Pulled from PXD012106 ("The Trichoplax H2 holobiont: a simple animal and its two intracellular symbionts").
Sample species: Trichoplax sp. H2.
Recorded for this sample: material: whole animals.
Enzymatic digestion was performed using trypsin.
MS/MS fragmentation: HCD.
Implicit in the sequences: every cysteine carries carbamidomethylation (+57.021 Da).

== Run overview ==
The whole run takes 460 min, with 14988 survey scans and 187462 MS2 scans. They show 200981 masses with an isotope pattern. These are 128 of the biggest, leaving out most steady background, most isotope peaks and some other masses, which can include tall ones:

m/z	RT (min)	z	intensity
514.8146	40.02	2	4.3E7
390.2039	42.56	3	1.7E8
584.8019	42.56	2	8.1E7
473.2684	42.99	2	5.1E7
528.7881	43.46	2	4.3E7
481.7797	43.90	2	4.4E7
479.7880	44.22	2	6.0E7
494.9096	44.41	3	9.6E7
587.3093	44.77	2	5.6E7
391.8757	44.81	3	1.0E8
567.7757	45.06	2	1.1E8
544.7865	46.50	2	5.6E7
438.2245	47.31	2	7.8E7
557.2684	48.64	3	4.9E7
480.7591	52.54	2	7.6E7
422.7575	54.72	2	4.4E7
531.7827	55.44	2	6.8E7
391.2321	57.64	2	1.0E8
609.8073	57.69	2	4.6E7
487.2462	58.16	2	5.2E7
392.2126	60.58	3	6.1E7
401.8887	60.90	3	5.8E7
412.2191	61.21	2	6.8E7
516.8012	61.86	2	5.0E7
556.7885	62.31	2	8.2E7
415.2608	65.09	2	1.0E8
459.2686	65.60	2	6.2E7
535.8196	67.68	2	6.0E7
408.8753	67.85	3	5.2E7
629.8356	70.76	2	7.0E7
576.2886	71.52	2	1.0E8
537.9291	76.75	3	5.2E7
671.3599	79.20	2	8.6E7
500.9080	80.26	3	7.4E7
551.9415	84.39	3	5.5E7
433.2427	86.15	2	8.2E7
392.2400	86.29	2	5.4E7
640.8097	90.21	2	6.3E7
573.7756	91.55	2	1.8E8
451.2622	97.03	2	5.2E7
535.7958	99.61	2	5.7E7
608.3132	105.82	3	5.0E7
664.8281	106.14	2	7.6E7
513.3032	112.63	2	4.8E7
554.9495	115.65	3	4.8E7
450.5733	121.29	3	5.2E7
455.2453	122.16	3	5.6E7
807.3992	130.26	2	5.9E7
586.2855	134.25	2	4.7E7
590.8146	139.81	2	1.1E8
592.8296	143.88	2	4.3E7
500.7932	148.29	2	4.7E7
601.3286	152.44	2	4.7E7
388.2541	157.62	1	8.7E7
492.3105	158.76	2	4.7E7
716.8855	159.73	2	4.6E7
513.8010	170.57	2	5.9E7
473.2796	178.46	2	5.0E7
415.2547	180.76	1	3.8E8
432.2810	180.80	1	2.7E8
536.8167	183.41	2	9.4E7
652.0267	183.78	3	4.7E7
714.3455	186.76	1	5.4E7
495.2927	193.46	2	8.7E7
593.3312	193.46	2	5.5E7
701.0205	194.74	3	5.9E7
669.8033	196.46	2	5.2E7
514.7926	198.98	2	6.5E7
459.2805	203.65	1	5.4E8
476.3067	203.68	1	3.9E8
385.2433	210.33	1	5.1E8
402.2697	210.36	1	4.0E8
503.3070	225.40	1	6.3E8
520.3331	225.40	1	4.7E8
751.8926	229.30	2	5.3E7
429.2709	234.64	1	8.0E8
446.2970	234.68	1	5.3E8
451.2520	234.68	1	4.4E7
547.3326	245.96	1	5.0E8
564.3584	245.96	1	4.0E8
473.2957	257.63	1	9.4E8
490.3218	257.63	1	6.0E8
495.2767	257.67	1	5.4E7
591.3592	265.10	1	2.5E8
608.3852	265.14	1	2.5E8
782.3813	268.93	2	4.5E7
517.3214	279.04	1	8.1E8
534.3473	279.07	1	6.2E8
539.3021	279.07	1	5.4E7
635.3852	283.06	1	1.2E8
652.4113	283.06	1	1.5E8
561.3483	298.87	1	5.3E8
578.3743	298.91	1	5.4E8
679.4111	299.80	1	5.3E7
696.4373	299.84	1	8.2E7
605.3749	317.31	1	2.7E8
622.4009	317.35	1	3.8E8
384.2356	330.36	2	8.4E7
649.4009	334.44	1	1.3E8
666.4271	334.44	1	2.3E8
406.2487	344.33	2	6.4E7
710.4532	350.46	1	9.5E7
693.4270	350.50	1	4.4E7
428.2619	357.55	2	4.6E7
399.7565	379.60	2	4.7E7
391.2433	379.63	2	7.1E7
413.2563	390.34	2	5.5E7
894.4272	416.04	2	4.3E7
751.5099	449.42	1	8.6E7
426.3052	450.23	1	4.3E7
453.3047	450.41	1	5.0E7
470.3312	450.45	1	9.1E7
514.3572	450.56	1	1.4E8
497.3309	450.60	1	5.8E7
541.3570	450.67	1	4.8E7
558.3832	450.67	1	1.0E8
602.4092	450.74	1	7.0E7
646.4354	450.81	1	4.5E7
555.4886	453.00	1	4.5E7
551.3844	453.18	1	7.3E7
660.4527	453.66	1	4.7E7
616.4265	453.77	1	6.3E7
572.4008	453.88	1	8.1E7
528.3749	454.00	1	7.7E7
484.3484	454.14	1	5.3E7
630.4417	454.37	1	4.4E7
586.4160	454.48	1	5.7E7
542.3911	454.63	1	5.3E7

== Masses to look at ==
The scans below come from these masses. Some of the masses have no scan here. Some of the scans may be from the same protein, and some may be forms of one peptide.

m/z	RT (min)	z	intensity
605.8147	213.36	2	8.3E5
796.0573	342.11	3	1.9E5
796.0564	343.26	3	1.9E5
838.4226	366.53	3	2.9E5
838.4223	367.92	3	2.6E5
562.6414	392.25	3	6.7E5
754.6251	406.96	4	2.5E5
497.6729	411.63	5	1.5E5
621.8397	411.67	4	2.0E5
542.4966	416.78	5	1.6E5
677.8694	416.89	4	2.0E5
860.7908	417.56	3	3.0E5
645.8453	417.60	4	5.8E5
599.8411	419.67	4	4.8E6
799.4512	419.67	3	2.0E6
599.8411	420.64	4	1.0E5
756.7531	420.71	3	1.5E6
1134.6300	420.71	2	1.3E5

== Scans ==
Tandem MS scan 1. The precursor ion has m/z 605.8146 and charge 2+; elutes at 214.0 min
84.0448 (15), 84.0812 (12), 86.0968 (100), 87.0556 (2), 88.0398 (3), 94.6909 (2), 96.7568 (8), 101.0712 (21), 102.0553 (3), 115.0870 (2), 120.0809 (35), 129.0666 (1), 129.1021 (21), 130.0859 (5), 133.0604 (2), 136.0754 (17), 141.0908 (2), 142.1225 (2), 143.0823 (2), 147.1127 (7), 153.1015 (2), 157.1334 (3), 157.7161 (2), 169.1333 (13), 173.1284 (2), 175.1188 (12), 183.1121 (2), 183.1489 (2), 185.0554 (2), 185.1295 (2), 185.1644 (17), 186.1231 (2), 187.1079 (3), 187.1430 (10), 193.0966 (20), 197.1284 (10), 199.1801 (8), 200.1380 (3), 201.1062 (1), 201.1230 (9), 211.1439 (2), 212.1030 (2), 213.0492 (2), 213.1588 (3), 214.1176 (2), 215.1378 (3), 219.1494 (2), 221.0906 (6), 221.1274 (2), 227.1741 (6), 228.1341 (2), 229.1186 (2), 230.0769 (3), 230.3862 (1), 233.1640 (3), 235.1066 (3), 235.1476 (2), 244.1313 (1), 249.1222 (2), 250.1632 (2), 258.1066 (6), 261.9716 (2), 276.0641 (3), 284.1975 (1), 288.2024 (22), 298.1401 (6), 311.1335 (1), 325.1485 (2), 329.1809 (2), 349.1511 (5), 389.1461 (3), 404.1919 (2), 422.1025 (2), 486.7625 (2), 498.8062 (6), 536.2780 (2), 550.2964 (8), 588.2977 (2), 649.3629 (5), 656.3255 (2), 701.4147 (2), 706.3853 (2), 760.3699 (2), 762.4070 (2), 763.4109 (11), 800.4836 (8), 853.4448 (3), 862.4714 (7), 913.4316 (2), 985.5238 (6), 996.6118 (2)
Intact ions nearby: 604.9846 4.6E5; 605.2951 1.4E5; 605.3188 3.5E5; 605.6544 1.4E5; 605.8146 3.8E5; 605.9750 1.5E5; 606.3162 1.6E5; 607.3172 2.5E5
Labelled peaks: 175.1188 (y1 +R), 288.2024 (y2 +I), 550.2964 (y4 +FD), 649.3629 (y5 +V), 763.4109 (y6 +N), 862.4714 (y7 +V), 221.0906 (b2 +GY), 349.1511 (b3 +Q), 486.7625 (y8-H2O²⁺), 193.0966 (a2), 186.1231 (int. VN-CO), 200.1380 (int. QV-CO), 201.1230 (int. DI-CO), 214.1176 (int. VN), 228.1341 (int. QV), 229.1186 (int. DI), 84.0448 (imm(Q-NH3)), 86.0968 (imm(L/I)), 87.0556 (imm(N)), 88.0398 (imm(D)), 101.0712 (imm(Q)), 120.0809 (imm(F)), 136.0754 (imm(Y))
ID: GYQVNVFDIR 99%

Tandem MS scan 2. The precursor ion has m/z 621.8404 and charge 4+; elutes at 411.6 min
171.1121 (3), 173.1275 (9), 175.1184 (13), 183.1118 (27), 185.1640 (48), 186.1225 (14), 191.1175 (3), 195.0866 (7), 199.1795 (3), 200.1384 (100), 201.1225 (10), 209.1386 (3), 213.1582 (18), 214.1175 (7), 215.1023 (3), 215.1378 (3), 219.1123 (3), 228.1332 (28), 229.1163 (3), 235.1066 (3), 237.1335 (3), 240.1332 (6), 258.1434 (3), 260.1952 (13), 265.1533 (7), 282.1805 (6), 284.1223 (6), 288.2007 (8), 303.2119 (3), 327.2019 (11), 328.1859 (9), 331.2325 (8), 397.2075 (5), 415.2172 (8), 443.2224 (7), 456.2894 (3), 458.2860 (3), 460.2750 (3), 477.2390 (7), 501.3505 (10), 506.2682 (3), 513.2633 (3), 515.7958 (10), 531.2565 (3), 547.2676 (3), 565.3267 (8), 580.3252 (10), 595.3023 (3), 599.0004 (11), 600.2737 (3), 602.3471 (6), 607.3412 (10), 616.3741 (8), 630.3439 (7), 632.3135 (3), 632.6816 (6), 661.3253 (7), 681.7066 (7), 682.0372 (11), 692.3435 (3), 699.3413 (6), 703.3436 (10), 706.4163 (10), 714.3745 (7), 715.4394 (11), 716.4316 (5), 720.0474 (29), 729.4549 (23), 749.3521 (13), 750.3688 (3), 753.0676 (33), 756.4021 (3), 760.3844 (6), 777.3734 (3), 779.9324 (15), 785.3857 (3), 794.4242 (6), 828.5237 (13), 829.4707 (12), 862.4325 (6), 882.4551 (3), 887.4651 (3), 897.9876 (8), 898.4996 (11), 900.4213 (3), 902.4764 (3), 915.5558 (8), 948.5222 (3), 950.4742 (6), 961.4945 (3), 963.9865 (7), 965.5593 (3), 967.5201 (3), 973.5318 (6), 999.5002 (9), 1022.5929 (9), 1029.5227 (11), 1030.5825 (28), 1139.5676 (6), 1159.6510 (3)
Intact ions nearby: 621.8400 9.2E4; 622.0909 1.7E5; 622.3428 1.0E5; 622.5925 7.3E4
Labelled peaks: 260.1952 (y2 +LK), 331.2325 (y3 +A), 460.2750 (y4 +E), 602.3471 (y6 +AA), 715.4394 (y7 +L), 828.5237 (y8 +I), 965.5593 (y9 +H), 1022.5929 (y10 +G), 1159.6510 (y11 +H), 580.3252 (y11²⁺), 779.9324 (y15²⁺), 829.4707 (y16²⁺ +V), 897.9876 (y17²⁺ +H), 599.0004 (y17³⁺), 948.5222 (y18²⁺ +T), 632.6816 (y18³⁺), 681.7066 (y19³⁺ +F), 720.0474 (y20³⁺ +D), 753.0676 (y21³⁺ +V), 228.1332 (b2 +NL), 327.2019 (b3 +V), 760.3844 (b14²⁺), 200.1384 (a2), 328.1859 (int. LVD), 682.0372 (y19³⁺ 13C)
ID: NLVDFTHVSNVVHGHILAAEALK 99%

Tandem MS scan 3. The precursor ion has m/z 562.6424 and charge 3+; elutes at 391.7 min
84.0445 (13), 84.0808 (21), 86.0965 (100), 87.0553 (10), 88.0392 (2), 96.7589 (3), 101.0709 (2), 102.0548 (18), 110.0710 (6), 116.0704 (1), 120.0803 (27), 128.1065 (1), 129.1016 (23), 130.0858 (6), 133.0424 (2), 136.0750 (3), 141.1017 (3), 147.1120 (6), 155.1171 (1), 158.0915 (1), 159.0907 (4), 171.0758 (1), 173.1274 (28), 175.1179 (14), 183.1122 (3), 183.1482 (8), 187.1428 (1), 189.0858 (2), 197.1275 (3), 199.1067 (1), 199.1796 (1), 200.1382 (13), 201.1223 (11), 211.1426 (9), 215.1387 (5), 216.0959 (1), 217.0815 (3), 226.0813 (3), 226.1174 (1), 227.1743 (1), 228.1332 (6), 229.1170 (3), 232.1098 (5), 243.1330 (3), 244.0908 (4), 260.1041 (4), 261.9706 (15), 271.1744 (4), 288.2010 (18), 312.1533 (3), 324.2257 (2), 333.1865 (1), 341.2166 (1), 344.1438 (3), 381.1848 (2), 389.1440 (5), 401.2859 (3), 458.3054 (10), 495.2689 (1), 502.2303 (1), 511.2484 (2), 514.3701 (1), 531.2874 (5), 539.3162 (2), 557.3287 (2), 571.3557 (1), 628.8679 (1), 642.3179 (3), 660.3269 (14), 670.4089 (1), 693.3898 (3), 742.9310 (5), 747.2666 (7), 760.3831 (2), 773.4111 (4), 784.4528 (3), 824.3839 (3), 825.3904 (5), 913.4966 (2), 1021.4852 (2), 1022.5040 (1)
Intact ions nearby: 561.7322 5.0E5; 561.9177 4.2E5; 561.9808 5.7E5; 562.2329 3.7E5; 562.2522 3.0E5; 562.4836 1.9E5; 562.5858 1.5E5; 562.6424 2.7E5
Labelled peaks: 175.1179 (y1 +R), 288.2010 (y2 +L), 531.2874 (y4 +QD), 660.3269 (y5 +E), 773.4111 (y6 +I), 557.3287 (b5), 670.4089 (b6 +I), 784.4528 (b7 +N), 913.4966 (b8 +E), 158.0915 (y1-NH3), 271.1744 (y2-NH3), 642.3179 (y5-H2O), 211.1426 (b2-NH3), 539.3162 (b5-H2O), 84.0445 (imm(E-H2O)), 84.0808 (imm(K-NH3)), 86.0965 (imm(L/I)), 87.0553 (imm(N)), 88.0392 (imm(D)), 101.0709 (imm(Q)), 102.0548 (imm(E))
ID: KVDITINEIEQDLR 99%

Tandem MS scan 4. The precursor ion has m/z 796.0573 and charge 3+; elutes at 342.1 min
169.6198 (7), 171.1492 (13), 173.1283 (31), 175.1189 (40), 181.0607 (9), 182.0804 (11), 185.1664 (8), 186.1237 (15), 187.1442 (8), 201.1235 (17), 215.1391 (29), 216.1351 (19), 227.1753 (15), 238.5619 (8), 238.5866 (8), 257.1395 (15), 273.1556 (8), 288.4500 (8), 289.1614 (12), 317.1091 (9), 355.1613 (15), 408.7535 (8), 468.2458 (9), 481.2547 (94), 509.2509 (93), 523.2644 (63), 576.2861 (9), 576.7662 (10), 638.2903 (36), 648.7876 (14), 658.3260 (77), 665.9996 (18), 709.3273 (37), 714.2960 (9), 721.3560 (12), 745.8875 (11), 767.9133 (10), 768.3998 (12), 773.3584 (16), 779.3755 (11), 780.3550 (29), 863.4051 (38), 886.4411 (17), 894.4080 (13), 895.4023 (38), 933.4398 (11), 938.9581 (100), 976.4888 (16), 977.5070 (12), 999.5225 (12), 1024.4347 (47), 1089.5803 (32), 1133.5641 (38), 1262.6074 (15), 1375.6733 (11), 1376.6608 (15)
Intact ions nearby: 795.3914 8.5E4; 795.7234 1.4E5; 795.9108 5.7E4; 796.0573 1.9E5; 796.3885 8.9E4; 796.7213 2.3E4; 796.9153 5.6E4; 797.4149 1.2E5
Labelled peaks: 175.1189 (y1 +R), 658.3260 (y5), 773.3584 (y6 +D), 886.4411 (y7 +L), 999.5225 (y8 +L), 201.1235 (b2 +SI), 173.1283 (a2)
ID: SIPASEQTVEDGATLLDPAWER selected as M+1 90%

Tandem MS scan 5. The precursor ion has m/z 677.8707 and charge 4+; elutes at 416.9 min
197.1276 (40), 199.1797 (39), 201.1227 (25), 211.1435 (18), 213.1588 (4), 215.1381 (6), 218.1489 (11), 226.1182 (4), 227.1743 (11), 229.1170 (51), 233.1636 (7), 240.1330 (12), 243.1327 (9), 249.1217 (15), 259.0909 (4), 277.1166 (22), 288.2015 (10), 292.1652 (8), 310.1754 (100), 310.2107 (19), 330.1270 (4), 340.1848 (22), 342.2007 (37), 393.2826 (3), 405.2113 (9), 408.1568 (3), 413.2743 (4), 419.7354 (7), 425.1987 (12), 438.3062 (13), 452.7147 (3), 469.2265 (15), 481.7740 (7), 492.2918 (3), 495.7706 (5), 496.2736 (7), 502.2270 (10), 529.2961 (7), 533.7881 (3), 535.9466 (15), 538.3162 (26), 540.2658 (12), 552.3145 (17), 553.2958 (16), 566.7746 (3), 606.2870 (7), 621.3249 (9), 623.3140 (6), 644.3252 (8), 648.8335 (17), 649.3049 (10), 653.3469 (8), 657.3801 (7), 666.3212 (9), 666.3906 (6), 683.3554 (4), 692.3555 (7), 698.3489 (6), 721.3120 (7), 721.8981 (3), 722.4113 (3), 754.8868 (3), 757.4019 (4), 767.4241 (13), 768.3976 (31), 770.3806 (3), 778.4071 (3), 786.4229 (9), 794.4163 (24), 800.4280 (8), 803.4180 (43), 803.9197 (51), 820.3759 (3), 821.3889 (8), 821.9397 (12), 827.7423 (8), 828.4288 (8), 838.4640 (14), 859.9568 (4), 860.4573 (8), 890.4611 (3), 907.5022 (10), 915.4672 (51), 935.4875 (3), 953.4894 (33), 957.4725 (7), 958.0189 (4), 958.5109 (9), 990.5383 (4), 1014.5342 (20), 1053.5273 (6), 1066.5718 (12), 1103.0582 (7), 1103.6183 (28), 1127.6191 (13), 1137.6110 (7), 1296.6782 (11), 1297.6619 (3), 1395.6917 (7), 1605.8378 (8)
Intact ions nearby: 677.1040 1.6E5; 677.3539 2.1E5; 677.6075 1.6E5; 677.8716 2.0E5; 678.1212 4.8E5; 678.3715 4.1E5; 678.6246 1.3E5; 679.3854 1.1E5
Labelled peaks: 310.1754 (y2 +YK), 425.1987 (y3 +D), 553.2958 (y4 +K), 767.4241 (y6 +TI), 838.4640 (y7 +A), 419.7354 (y7²⁺), 953.4894 (y8 +D), 1066.5718 (y9 +I), 533.7881 (y9²⁺), 1137.6110 (y10 +A), 1395.6917 (y12 +EE), 698.3489 (y12²⁺), 754.8868 (y13²⁺ +L), 1605.8378 (y14 +P), 803.4180 (y14²⁺), 535.9466 (y14³⁺), 859.9568 (y15²⁺ +I), 958.0189 (y17²⁺ +PV), 405.2113 (b3 +KEF), 666.3212 (b5 +NF), 794.4163 (b6 +K), 990.5383 (b8 +PV), 495.7706 (b8²⁺), 1103.6183 (b9 +I), 552.3145 (b9²⁺), 657.3801 (b11²⁺ +PL), 721.8981 (b12²⁺ +E), 786.4229 (b13²⁺ +E), 821.9397 (b14²⁺ +A), 800.4280 (b21³⁺), 292.1652 (y2-H2O), 935.4875 (y8-H2O), 240.1330 (b2-H2O), 502.2270 (b4-NH3), 310.2107 (int. PVI), 330.1270 (int. EEA), 340.1848 (int. PLE), 438.3062 (int. KPVI), 469.2265 (int. PLEE), 540.2658 (int. PLEEA), 653.3469 (int. PLEEAI), 803.9197 (y14²⁺ 13C)
ID: KEFNFKPVIPLEEAIDATIKDYK 99%

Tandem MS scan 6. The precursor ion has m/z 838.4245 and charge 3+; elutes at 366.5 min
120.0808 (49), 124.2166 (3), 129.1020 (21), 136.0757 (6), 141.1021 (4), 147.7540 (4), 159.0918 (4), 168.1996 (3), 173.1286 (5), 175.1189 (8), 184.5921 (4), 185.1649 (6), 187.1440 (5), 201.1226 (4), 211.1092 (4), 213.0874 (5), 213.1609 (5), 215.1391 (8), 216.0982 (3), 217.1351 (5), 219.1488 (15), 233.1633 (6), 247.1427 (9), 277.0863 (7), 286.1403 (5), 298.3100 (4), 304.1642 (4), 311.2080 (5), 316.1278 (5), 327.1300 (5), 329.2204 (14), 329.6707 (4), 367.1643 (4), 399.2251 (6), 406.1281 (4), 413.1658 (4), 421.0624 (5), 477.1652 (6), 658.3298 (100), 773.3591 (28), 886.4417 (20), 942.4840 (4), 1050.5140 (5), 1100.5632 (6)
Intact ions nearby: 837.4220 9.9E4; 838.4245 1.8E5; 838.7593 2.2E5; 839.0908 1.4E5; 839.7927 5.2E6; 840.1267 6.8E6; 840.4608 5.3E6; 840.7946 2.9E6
Labelled peaks: 175.1189 (y1 +R), 304.1642 (y2 +E), 658.3298 (y5 +PAW), 329.6707 (y5²⁺), 773.3591 (y6 +D), 886.4417 (y7 +L), 1100.5632 (y9 +TL), 329.2204 (b3 +KSI), 942.4840 (b9), 311.2080 (b3-H2O), 173.1286 (int. SI-CO), 187.1440 (int. TL-CO), 201.1226 (int. SI), 213.0874 (int. DP), 215.1391 (int. TL), 316.1278 (int. WE), 159.0918 (imm(W))
ID: KSIPASEQTVEDGATLLDPAWER 90%

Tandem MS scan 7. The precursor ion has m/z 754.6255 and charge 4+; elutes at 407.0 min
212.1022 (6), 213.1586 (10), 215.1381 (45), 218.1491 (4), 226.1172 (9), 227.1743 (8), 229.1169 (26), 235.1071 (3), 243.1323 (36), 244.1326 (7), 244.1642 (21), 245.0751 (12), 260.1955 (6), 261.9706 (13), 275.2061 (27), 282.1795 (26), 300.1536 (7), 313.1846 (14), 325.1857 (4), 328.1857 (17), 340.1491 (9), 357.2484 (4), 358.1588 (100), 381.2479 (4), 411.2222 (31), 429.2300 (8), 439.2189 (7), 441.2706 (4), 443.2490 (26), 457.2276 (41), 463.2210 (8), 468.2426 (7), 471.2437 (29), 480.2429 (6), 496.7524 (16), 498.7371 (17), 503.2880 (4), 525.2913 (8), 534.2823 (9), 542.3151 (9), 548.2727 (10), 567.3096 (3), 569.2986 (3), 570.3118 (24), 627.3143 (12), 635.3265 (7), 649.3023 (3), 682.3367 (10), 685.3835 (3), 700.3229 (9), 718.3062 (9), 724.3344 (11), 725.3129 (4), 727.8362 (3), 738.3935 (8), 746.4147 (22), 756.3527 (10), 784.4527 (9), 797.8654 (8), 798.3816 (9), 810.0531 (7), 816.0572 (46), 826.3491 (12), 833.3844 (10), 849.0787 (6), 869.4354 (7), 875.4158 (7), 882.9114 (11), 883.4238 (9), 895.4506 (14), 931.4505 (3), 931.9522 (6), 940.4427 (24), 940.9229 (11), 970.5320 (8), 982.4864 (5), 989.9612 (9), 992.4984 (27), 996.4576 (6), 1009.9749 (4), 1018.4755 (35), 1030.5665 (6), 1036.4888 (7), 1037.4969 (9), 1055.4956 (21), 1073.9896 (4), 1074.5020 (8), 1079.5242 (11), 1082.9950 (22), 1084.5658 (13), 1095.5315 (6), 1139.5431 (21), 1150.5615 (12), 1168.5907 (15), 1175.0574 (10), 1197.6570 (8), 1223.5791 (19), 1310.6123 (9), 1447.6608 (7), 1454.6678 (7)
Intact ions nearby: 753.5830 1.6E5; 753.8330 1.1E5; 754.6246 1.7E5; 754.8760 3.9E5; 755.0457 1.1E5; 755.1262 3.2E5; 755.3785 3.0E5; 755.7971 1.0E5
Labelled peaks: 275.2061 (y2 +KK), 534.2823 (y5 +SGD), 635.3265 (y6 +T), 798.3816 (y7 +Y), 895.4506 (y8 +P), 992.4984 (y9 +P), 496.7524 (y9²⁺), 1079.5242 (y10 +S), 1150.5615 (y11 +A), 1310.6123 (y12 +C), 1447.6608 (y13 +H), 724.3344 (y13²⁺), 797.8654 (y14²⁺ +F), 833.3844 (y15²⁺ +A), 882.9114 (y16²⁺ +V), 940.4427 (y17²⁺ +D), 989.9612 (y18²⁺ +V), 1018.4755 (y19²⁺ +G), 1082.9950 (y20²⁺ +E), 1139.5431 (y21²⁺ +L), 1175.0574 (y22²⁺ +A), 1223.5791 (y23²⁺ +P), 816.0572 (y23³⁺), 849.0787 (y24³⁺ +V), 243.1323 (b2 +IE), 358.1588 (b3 +D), 471.2437 (b4 +L), 570.3118 (b5 +V), 738.3935 (b7 +PA), 439.2189 (y8-H2O²⁺), 1009.9749 (y19-NH3²⁺), 1073.9896 (y20-H2O²⁺), 1074.5020 (y20-NH3²⁺), 340.1491 (b3-H2O), 215.1381 (a2), 443.2490 (a4), 542.3151 (a5), 213.1586 (int. LV), 229.1169 (int. DL), 245.0751 (int. ED), 282.1795 (int. PAL), 300.1536 (int. LEG), 328.1857 (int. DLV), 381.2479 (int. LVPA), 411.2222 (int. PALE), 457.2276 (int. EDLV), 468.2426 (int. PALEG), 567.3096 (int. PALEGV)
ID: IEDLVPALEGVDVAFHCASPPYTSGDKK 99%
Another precursor seems to contribute: AEQEKNPQAVIDALEFFDAK [z=3] - 218.1491 (y2), 480.2429 (y4), 627.3143 (y5), 700.3229 (b6), 756.3527 (y6), 869.4354 (y7), 1055.4956 (y9), 1095.5315 (b10)

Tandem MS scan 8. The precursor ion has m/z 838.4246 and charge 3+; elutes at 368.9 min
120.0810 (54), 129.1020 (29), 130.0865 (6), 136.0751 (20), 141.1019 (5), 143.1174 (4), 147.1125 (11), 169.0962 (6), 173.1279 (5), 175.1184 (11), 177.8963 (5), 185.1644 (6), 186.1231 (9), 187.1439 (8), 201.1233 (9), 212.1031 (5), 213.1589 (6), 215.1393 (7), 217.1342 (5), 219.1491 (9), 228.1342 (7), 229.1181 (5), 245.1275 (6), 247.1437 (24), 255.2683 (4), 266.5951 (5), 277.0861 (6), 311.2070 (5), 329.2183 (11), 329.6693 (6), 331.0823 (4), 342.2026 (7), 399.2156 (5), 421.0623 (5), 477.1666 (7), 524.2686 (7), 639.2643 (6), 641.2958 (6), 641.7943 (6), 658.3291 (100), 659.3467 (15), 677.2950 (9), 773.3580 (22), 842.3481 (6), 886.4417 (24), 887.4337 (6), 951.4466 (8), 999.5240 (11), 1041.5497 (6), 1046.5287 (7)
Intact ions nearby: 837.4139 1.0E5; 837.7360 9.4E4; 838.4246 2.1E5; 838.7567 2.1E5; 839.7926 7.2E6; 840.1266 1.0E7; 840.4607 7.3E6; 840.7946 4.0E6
Same precursor as scan 6, but 2 min later. The peaks in common include that scan's b3, y1, y5, y5²⁺, y6 and y7.
Labelled peaks: 175.1184 (y1 +R), 658.3291 (y5), 329.6693 (y5²⁺), 773.3580 (y6 +D), 886.4417 (y7 +L), 999.5240 (y8 +L), 329.2183 (b3 +KSI), 1041.5497 (b10), 311.2070 (b3-H2O), 342.2026 (int. LLD)
ID: KSIPASEQTVEDGATLLDPAWER 90%

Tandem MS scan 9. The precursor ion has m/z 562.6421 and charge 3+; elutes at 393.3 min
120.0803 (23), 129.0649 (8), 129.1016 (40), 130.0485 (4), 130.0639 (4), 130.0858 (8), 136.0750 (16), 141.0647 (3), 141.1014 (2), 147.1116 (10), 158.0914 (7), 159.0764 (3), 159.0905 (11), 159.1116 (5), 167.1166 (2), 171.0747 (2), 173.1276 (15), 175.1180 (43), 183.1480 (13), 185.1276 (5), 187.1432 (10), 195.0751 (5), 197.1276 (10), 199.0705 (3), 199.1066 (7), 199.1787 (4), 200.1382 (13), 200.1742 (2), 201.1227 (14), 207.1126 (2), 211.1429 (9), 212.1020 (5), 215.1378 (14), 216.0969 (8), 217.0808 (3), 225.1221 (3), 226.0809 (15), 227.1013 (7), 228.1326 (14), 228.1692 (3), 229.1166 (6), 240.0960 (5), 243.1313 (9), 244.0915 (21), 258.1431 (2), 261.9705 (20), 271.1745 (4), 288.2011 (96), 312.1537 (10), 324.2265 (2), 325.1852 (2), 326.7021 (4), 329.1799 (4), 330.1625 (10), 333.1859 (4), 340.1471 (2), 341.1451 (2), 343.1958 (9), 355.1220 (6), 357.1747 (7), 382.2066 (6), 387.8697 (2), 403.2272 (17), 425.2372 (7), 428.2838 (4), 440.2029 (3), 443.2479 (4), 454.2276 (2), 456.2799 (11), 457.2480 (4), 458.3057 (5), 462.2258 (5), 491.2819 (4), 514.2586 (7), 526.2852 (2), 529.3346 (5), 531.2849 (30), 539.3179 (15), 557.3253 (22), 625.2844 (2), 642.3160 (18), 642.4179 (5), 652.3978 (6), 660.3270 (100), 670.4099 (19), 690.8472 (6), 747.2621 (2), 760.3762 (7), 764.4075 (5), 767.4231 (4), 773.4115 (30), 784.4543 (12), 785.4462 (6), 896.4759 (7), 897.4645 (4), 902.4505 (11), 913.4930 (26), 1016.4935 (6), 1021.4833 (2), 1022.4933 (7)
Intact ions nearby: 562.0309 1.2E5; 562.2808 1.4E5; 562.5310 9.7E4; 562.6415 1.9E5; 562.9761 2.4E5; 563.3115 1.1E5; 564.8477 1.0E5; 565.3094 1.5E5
Same precursor as scan 3, but 2 min later. The peaks in common include scan 3's b6, b7, b8, y1, y2, y4, y5 and y6.
Labelled peaks: 175.1180 (y1 +R), 288.2011 (y2 +L), 403.2272 (y3 +D), 531.2849 (y4 +Q), 660.3270 (y5 +E), 773.4115 (y6 +I), 902.4505 (y7 +E), 1016.4935 (y8 +N), 228.1692 (b2 +KV), 343.1958 (b3 +D), 456.2799 (b4 +I), 557.3253 (b5 +T), 670.4099 (b6 +I), 784.4543 (b7 +N), 913.4930 (b8 +E), 457.2480 (b8²⁺), 158.0914 (y1-NH3), 271.1745 (y2-NH3), 514.2586 (y4-NH3), 642.3160 (y5-H2O), 211.1429 (b2-NH3), 325.1852 (b3-H2O), 539.3179 (b5-H2O), 652.3978 (b6-H2O), 326.7021 (b6-H2O²⁺), 767.4231 (b7-NH3), 690.8472 (b12-H2O²⁺), 200.1742 (a2), 428.2838 (a4), 529.3346 (a5), 642.4179 (a6), 187.1432 (int. IT-CO), 197.1276 (int. IT-H2O), 200.1382 (int. IN-CO), 201.1227 (int. DI-CO), 215.1378 (int. IT), 216.0969 (int. NE-CO), 225.1221 (int. EI-H2O), 226.0809 (int. NE-H2O), 228.1326 (int. IN), 229.1166 (int. DI), 243.1313 (int. EI), 244.0915 (int. NE), 312.1537 (int. DIT-H2O), 329.1799 (int. TIN), 330.1625 (int. DIT), 357.1747 (int. INE), 443.2479 (int. DITI)
ID: KVDITINEIEQDLR 99%

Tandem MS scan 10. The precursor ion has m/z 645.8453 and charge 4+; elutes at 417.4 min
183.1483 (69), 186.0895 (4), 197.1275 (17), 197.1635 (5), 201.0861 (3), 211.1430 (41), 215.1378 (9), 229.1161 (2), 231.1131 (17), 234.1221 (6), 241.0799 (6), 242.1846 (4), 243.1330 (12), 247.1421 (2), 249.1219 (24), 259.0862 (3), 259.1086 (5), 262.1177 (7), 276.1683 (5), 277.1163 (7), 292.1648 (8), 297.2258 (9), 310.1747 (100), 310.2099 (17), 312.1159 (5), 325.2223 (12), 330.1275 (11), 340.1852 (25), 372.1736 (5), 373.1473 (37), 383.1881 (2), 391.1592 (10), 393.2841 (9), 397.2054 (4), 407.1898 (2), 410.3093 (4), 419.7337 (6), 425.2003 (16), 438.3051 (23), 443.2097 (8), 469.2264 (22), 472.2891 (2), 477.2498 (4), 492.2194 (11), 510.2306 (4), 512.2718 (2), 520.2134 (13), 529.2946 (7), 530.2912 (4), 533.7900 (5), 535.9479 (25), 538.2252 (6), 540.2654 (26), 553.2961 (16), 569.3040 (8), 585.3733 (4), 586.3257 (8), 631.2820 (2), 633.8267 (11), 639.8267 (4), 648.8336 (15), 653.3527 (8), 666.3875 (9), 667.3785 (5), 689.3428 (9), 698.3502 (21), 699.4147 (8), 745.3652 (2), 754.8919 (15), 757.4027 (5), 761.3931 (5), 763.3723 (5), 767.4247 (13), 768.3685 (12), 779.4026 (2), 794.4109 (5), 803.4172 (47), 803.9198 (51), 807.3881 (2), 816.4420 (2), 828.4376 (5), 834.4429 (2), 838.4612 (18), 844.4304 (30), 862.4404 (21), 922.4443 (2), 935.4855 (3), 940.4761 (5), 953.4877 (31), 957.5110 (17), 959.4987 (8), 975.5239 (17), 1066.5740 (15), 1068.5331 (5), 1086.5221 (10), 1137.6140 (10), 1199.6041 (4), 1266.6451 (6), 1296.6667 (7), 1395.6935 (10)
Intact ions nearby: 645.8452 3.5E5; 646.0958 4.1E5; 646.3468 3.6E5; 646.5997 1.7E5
Relative to scan 5, the neutral mass is about 128.10 Da lighter. Recurring here: scan 5's y9, y9²⁺, y10, y12, y12²⁺, y13²⁺, y14²⁺ and y14³⁺. Shifted by that mass: that scan's b3 to 277.1163 (b2 here), b5 to 538.2252 (b4 here), b8 to 862.4404 (b7 here), b9 to 975.5239 (b8 here).
Labelled peaks: 310.1747 (y2 +YK), 425.2003 (y3 +D), 553.2961 (y4 +K), 767.4247 (y6 +TI), 838.4612 (y7 +A), 419.7337 (y7²⁺), 953.4877 (y8 +D), 477.2498 (y8²⁺), 1066.5740 (y9 +I), 533.7900 (y9²⁺), 1137.6140 (y10 +A), 569.3040 (y10²⁺), 1266.6451 (y11 +E), 633.8267 (y11²⁺), 1395.6935 (y12 +E), 698.3502 (y12²⁺), 754.8919 (y13²⁺ +L), 803.4172 (y14²⁺ +P), 535.9479 (y14³⁺), 277.1163 (b2 +EF), 391.1592 (b3 +N), 538.2252 (b4 +F), 763.3723 (b6 +KP), 862.4404 (b7 +V), 975.5239 (b8 +I), 292.1648 (y2-H2O), 407.1898 (y3-H2O), 935.4855 (y8-H2O), 689.3428 (y12-H2O²⁺), 794.4109 (y14-H2O²⁺), 259.1086 (b2-H2O), 373.1473 (b3-H2O), 520.2134 (b4-H2O), 745.3652 (b6-H2O), 844.4304 (b7-H2O), 957.5110 (b8-H2O), 249.1219 (a2), 510.2306 (a4), 834.4429 (a7), 183.1483 (int. IP-CO), 197.1275 (int. PV), 201.0861 (int. EA), 211.1430 (int. IP), 215.1378 (int. TI), 229.1161 (int. ID), 234.1221 (int. FN-CO), 242.1846 (int. IK), 243.1330 (int. LE), 262.1177 (int. FN), 276.1683 (int. FK), 310.2099 (int. PVI), 312.1159 (int. EEA-H2O), 325.2223 (int. KPV), 330.1275 (int. EEA), 340.1852 (int. PLE), 372.1736 (int. LEE), 438.3051 (int. KPVI), 443.2097 (int. LEEA), 469.2264 (int. PLEE), 472.2891 (int. FKPV), 540.2654 (int. PLEEA), 803.9198 (y14²⁺ 13C)
ID: EFNFKPVIPLEEAIDATIKDYK 99%

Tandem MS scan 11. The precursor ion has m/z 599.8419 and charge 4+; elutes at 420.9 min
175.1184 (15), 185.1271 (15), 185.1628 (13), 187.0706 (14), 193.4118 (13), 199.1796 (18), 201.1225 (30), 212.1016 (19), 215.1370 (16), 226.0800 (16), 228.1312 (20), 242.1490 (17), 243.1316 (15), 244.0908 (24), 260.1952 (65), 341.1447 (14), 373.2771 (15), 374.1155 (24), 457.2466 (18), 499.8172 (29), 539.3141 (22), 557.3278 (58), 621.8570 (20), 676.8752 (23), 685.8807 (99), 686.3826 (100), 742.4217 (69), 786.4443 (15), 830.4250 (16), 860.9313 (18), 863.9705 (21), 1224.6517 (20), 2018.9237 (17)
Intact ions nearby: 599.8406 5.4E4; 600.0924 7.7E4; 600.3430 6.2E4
Labelled peaks: 260.1952 (y2 +IK), 373.2771 (y3 +L), 499.8172 (y9²⁺), 685.8807 (y12²⁺ +EQD), 742.4217 (y13²⁺ +I), 863.9705 (y15²⁺ +NE), 557.3278 (b5), 457.2466 (b8²⁺ +INE), 676.8752 (y12-H2O²⁺), 539.3141 (b5-H2O), 185.1271 (int. LA), 215.1370 (int. IT), 226.0800 (int. NE-H2O), 228.1312 (int. IN), 242.1490 (int. GLA), 243.1316 (int. EI), 244.0908 (int. NE), 686.3826 (y12²⁺ 13C)
ID: KVDITINEIEQDLRDGLALIK 90%

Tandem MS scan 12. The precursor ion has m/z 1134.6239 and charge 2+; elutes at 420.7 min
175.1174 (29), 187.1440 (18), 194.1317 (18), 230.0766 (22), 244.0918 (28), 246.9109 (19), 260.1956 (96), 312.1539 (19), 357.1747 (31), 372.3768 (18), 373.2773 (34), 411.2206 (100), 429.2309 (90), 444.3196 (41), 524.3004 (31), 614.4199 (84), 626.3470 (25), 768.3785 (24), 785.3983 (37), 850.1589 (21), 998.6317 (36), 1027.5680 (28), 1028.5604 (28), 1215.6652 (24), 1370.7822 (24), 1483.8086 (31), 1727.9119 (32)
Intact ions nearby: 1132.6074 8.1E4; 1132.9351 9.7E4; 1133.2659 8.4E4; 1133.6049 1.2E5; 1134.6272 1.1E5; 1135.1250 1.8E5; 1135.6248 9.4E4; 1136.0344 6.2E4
Relative to scan 11, this peptide measures about 128.11 Da lighter. The peaks in common include that scan's y2 and y3. Shifted by that mass: that scan's b5 to 429.2309 (b4 here).
Labelled peaks: 260.1956 (y2 +IK), 373.2773 (y3 +L), 444.3196 (y4 +A), 614.4199 (y6 +GL), 998.6317 (y9 +LRD), 1027.5680 (y18²⁺), 429.2309 (b4), 785.3983 (b7 +INE), 411.2206 (b4-H2O), 524.3004 (b5-H2O), 768.3785 (b7-NH3), 244.0918 (int. NE), 357.1747 (int. INE)
ID: VDITINEIEQDLRDGLALIK 90%

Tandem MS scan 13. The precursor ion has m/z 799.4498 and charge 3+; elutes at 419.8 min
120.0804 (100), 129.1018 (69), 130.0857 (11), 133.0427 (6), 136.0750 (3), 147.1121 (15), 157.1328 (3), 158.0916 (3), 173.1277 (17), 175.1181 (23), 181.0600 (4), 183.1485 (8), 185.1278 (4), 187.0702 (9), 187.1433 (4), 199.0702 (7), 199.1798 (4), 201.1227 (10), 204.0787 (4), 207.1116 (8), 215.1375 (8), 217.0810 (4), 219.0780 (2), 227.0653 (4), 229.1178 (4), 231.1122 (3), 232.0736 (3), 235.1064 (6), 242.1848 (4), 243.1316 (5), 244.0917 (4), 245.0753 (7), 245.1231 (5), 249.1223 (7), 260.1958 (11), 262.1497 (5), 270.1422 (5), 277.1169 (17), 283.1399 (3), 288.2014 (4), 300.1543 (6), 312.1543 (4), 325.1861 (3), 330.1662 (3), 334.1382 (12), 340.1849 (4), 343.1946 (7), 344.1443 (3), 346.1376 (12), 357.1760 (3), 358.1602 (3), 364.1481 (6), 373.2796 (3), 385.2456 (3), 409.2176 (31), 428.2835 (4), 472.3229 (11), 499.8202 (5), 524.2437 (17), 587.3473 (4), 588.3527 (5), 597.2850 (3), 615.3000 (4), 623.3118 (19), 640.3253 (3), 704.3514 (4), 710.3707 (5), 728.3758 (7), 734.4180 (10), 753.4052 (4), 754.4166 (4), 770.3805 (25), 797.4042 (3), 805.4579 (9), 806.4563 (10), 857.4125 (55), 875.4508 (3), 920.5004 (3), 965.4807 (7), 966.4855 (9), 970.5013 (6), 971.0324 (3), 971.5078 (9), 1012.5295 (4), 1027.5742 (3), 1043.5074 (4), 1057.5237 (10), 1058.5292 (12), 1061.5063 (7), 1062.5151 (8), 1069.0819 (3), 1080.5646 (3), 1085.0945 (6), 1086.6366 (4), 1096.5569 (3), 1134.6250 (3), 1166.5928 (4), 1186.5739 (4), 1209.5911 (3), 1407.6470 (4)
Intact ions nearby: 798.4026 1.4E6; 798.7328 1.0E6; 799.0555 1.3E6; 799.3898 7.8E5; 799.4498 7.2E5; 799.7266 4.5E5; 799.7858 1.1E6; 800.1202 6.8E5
The same neutral mass as scan 11, at another charge. Recurring here: that scan's y2, y3 and y9²⁺.
Labelled peaks: 147.1121 (y1 +K), 260.1958 (y2 +I), 373.2796 (y3 +L), 187.1433 (y3²⁺), 499.8202 (y9²⁺), 920.5004 (y16²⁺), 971.0324 (y17²⁺ +T), 1027.5742 (y18²⁺ +I), 1085.0945 (y19²⁺ +D), 1134.6250 (y20²⁺ +V), 343.1946 (b3 +KVD), 1012.5295 (b18²⁺), 1069.0819 (b19²⁺ +L), 129.1018 (y1-H2O), 130.0857 (y1-NH3), 242.1848 (y2-H2O), 325.1861 (b3-H2O)
ID: KVDITINEIEQDLRDGLALIK 90%
Another precursor seems to contribute: EDLKEIFGEFESISFVDFSR [z=3] - 175.1181 (y1), 245.0753 (b2), 262.1497 (y2), 358.1602 (b3), 409.2176 (y3), 524.2437 (y4), 615.3000 (b5), 623.3118 (y5), 728.3758 (b6), 770.3805 (y6), 857.4125 (y7), 875.4508 (b7), 970.5013 (y8), 1057.5237 (y9), 1061.5063 (b9), 1186.5739 (y10)

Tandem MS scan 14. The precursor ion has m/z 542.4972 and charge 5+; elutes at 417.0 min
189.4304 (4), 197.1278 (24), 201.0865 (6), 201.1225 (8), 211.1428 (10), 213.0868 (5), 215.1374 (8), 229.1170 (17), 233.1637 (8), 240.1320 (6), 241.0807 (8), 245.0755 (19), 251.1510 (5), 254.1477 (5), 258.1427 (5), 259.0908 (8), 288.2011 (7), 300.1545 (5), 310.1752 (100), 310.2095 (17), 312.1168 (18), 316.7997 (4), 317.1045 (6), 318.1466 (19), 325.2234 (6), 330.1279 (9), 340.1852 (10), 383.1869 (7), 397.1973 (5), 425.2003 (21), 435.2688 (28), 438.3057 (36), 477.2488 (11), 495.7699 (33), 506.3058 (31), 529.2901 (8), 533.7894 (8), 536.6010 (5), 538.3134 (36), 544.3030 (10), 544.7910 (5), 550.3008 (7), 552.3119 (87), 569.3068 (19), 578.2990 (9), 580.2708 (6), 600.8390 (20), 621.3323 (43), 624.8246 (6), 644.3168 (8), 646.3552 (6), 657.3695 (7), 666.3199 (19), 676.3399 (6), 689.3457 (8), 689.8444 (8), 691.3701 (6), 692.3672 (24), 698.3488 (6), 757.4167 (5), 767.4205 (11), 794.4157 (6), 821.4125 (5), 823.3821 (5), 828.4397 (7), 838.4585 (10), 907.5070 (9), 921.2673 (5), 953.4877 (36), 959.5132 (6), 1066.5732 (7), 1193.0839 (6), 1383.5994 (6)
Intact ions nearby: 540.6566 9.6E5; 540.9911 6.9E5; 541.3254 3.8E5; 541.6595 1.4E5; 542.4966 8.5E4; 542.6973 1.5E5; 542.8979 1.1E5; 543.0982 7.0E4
Same neutral mass as scan 5, at another charge and at about the same time. Recurring here: that scan's y2, y3, y6, y7, y8, y9, y9²⁺ and y12²⁺.
Labelled peaks: 310.1752 (y2 +YK), 425.2003 (y3 +D), 767.4205 (y6 +TIK), 838.4585 (y7 +A), 953.4877 (y8 +D), 477.2488 (y8²⁺), 1066.5732 (y9 +I), 533.7894 (y9²⁺), 569.3068 (y10²⁺ +A), 698.3488 (y12²⁺ +EE), 258.1427 (b2 +KE), 666.3199 (b5 +FNF), 794.4157 (b6 +K), 495.7699 (b8²⁺ +PV), 552.3119 (b9²⁺ +I), 600.8390 (b10²⁺ +P), 624.8246 (y11-H2O²⁺), 689.3457 (y12-H2O²⁺), 240.1320 (b2-H2O), 197.1278 (int. PV), 201.0865 (int. EA), 201.1225 (int. ID-CO), 211.1428 (int. IP), 215.1374 (int. TI), 229.1170 (int. ID), 241.0807 (int. EE-H2O), 259.0908 (int. EE), 300.1545 (int. AID), 310.2095 (int. PVI), 312.1168 (int. EEA-H2O), 325.2234 (int. KPV), 330.1279 (int. EEA), 340.1852 (int. PLE), 438.3057 (int. KPVI), 689.8444 (y12-H2O²⁺ 13C)
ID: KEFNFKPVIPLEEAIDATIKDYK 99%

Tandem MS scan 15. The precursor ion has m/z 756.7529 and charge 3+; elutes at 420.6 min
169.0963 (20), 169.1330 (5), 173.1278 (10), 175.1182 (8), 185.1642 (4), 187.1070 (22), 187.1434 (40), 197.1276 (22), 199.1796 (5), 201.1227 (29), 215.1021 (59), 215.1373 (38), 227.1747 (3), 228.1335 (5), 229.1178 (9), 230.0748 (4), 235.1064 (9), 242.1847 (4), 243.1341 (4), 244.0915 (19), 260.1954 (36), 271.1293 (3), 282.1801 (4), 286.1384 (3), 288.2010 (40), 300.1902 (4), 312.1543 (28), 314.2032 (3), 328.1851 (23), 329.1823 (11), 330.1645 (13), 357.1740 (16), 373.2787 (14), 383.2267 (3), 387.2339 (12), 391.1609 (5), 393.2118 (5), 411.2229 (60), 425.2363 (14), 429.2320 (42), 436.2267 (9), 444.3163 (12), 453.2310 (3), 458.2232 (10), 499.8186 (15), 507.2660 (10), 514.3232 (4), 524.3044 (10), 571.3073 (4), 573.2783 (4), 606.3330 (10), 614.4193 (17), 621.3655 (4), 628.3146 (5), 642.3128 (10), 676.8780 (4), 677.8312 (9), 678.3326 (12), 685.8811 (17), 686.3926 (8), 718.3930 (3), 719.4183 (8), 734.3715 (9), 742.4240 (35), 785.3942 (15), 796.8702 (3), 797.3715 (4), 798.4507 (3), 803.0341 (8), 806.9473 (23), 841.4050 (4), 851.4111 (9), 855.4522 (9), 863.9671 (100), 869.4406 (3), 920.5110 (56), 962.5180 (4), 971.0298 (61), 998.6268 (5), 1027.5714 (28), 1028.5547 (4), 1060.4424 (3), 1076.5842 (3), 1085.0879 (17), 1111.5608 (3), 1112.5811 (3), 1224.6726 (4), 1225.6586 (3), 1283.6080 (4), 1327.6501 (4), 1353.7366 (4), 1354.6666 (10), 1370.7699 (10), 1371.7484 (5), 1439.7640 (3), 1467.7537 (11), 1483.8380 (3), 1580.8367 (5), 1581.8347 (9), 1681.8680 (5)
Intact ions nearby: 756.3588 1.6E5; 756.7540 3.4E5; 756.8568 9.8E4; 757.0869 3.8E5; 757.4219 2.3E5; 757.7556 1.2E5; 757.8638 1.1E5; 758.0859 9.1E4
Same neutral mass as scan 12, at another charge and at about the same time. Shared peaks include that scan's b4, b7, y2, y3, y4, y6, y9 and y18²⁺.
Labelled peaks: 260.1954 (y2 +IK), 373.2787 (y3 +L), 187.1434 (y3²⁺), 444.3163 (y4 +A), 614.4193 (y6 +GL), 998.6268 (y9 +LRD), 499.8186 (y9²⁺), 621.3655 (y11²⁺ +QD), 685.8811 (y12²⁺ +E), 1483.8380 (y13 +I), 742.4240 (y13²⁺), 806.9473 (y14²⁺ +E), 863.9671 (y15²⁺ +N), 920.5110 (y16²⁺ +I), 971.0298 (y17²⁺ +T), 1027.5714 (y18²⁺ +I), 1085.0879 (y19²⁺ +D), 215.1021 (b2 +VD), 328.1851 (b3 +I), 429.2320 (b4 +T), 785.3942 (b7 +INE), 242.1847 (y2-H2O), 1353.7366 (y12-NH3), 676.8780 (y12-H2O²⁺), 855.4522 (y15-NH3²⁺), 962.5180 (y17-NH3²⁺), 411.2229 (b4-H2O), 524.3044 (b5-H2O), 187.1070 (a2), 300.1902 (a3), 197.1276 (int. IT-H2O), 199.1796 (int. LI-CO), 201.1227 (int. DI-CO), 215.1373 (int. IT), 227.1747 (int. LI), 228.1335 (int. IN), 229.1178 (int. DI), 243.1341 (int. EI), 244.0915 (int. NE), 286.1384 (int. DGL), 312.1543 (int. DIT-H2O), 329.1823 (int. TIN), 330.1645 (int. DIT), 357.1740 (int. INE), 458.2232 (int. TINE)
ID: VDITINEIEQDLRDGLALIK 99%

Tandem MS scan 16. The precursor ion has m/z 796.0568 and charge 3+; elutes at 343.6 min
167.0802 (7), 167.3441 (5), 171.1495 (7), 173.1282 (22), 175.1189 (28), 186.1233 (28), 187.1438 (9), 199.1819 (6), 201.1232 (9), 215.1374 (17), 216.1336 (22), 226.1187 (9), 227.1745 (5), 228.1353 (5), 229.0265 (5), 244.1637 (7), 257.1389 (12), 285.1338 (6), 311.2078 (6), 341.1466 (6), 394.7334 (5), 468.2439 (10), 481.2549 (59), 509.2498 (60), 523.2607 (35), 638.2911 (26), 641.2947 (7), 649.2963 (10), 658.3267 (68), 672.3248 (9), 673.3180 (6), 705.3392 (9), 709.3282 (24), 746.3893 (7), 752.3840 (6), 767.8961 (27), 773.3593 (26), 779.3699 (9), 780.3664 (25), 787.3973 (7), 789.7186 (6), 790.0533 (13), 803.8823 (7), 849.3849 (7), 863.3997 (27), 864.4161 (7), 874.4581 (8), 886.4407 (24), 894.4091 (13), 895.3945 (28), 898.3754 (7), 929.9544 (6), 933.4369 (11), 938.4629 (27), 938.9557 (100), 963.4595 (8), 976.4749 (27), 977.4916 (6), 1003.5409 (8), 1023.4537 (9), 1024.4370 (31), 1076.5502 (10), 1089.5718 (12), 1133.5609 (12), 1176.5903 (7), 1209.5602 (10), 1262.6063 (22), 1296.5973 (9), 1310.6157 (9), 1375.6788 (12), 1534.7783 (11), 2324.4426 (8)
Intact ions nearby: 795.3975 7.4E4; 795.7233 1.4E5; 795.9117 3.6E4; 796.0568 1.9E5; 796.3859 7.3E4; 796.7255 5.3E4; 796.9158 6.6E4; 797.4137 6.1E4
Labelled peaks: 175.1189 (y1 +R), 658.3267 (y5), 773.3593 (y6 +D), 886.4407 (y7 +L), 672.3248 (y12²⁺), 201.1232 (b2 +SI), 641.2947 (y5-NH3), 173.1282 (a2), 789.7186 (prec-H2O³⁺), 790.0533 (prec-NH3³⁺)
ID: SIPASEQTVEDGATLLDPAWER selected as M+1 90%

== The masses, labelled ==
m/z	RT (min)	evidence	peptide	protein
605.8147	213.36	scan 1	GYQVNVFDIR	Sterol-4-alpha-carboxylate 3-dehydrogenase, decarboxylating (B3RXD7)
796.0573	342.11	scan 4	SIPASEQTVEDGATLLDPAWER selected as M+1	Alpha-actinin (B3S0V2)
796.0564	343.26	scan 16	SIPASEQTVEDGATLLDPAWER selected as M+1	Alpha-actinin (B3S0V2)
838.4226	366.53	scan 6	KSIPASEQTVEDGATLLDPAWER	Alpha-actinin (B3S0V2)
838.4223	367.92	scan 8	KSIPASEQTVEDGATLLDPAWER	Alpha-actinin (B3S0V2)
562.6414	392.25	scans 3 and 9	KVDITINEIEQDLR	Alpha-actinin (B3S0V2)
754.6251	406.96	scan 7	IEDLVPALEGVDVAFHCASPPYTSGDKK	Sterol-4-alpha-carboxylate 3-dehydrogenase, decarboxylating (B3RXD7)
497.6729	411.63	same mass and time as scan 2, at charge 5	NLVDFTHVSNVVHGHILAAEALK	Sterol-4-alpha-carboxylate 3-dehydrogenase, decarboxylating (B3RXD7)
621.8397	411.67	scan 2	NLVDFTHVSNVVHGHILAAEALK	Sterol-4-alpha-carboxylate 3-dehydrogenase, decarboxylating (B3RXD7)
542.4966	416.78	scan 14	KEFNFKPVIPLEEAIDATIKDYK	Sterol-4-alpha-carboxylate 3-dehydrogenase, decarboxylating (B3RXD7)
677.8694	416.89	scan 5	KEFNFKPVIPLEEAIDATIKDYK	Sterol-4-alpha-carboxylate 3-dehydrogenase, decarboxylating (B3RXD7)
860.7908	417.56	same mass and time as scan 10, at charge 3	EFNFKPVIPLEEAIDATIKDYK	Sterol-4-alpha-carboxylate 3-dehydrogenase, decarboxylating (B3RXD7)
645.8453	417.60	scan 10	EFNFKPVIPLEEAIDATIKDYK	Sterol-4-alpha-carboxylate 3-dehydrogenase, decarboxylating (B3RXD7)
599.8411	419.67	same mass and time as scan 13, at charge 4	KVDITINEIEQDLRDGLALIK	Alpha-actinin (B3S0V2)
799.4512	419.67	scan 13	KVDITINEIEQDLRDGLALIK	Alpha-actinin (B3S0V2)
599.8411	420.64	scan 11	KVDITINEIEQDLRDGLALIK	Alpha-actinin (B3S0V2)
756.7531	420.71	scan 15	VDITINEIEQDLRDGLALIK	Alpha-actinin (B3S0V2)
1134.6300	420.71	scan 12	VDITINEIEQDLRDGLALIK	Alpha-actinin (B3S0V2)

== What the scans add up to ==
- Scans 1, 2, 5, 7, 10 and 14: 5 peptides of Sterol-4-alpha-carboxylate 3-dehydrogenase, decarboxylating (TRIADDRAFT_56172, B3RXD7, Trichoplax adhaerens). These scans cover residues 27-36, 54-81, 204-226 and 316-338 of its 343 residues.
- Scans 3, 4, 6, 8, 9, 11, 12, 13, 15 and 16: 5 peptides of Alpha-actinin (TRIADDRAFT_37811, B3S0V2, Trichoplax adhaerens). These scans cover residues 7-29 and 45-65 of its 880 residues.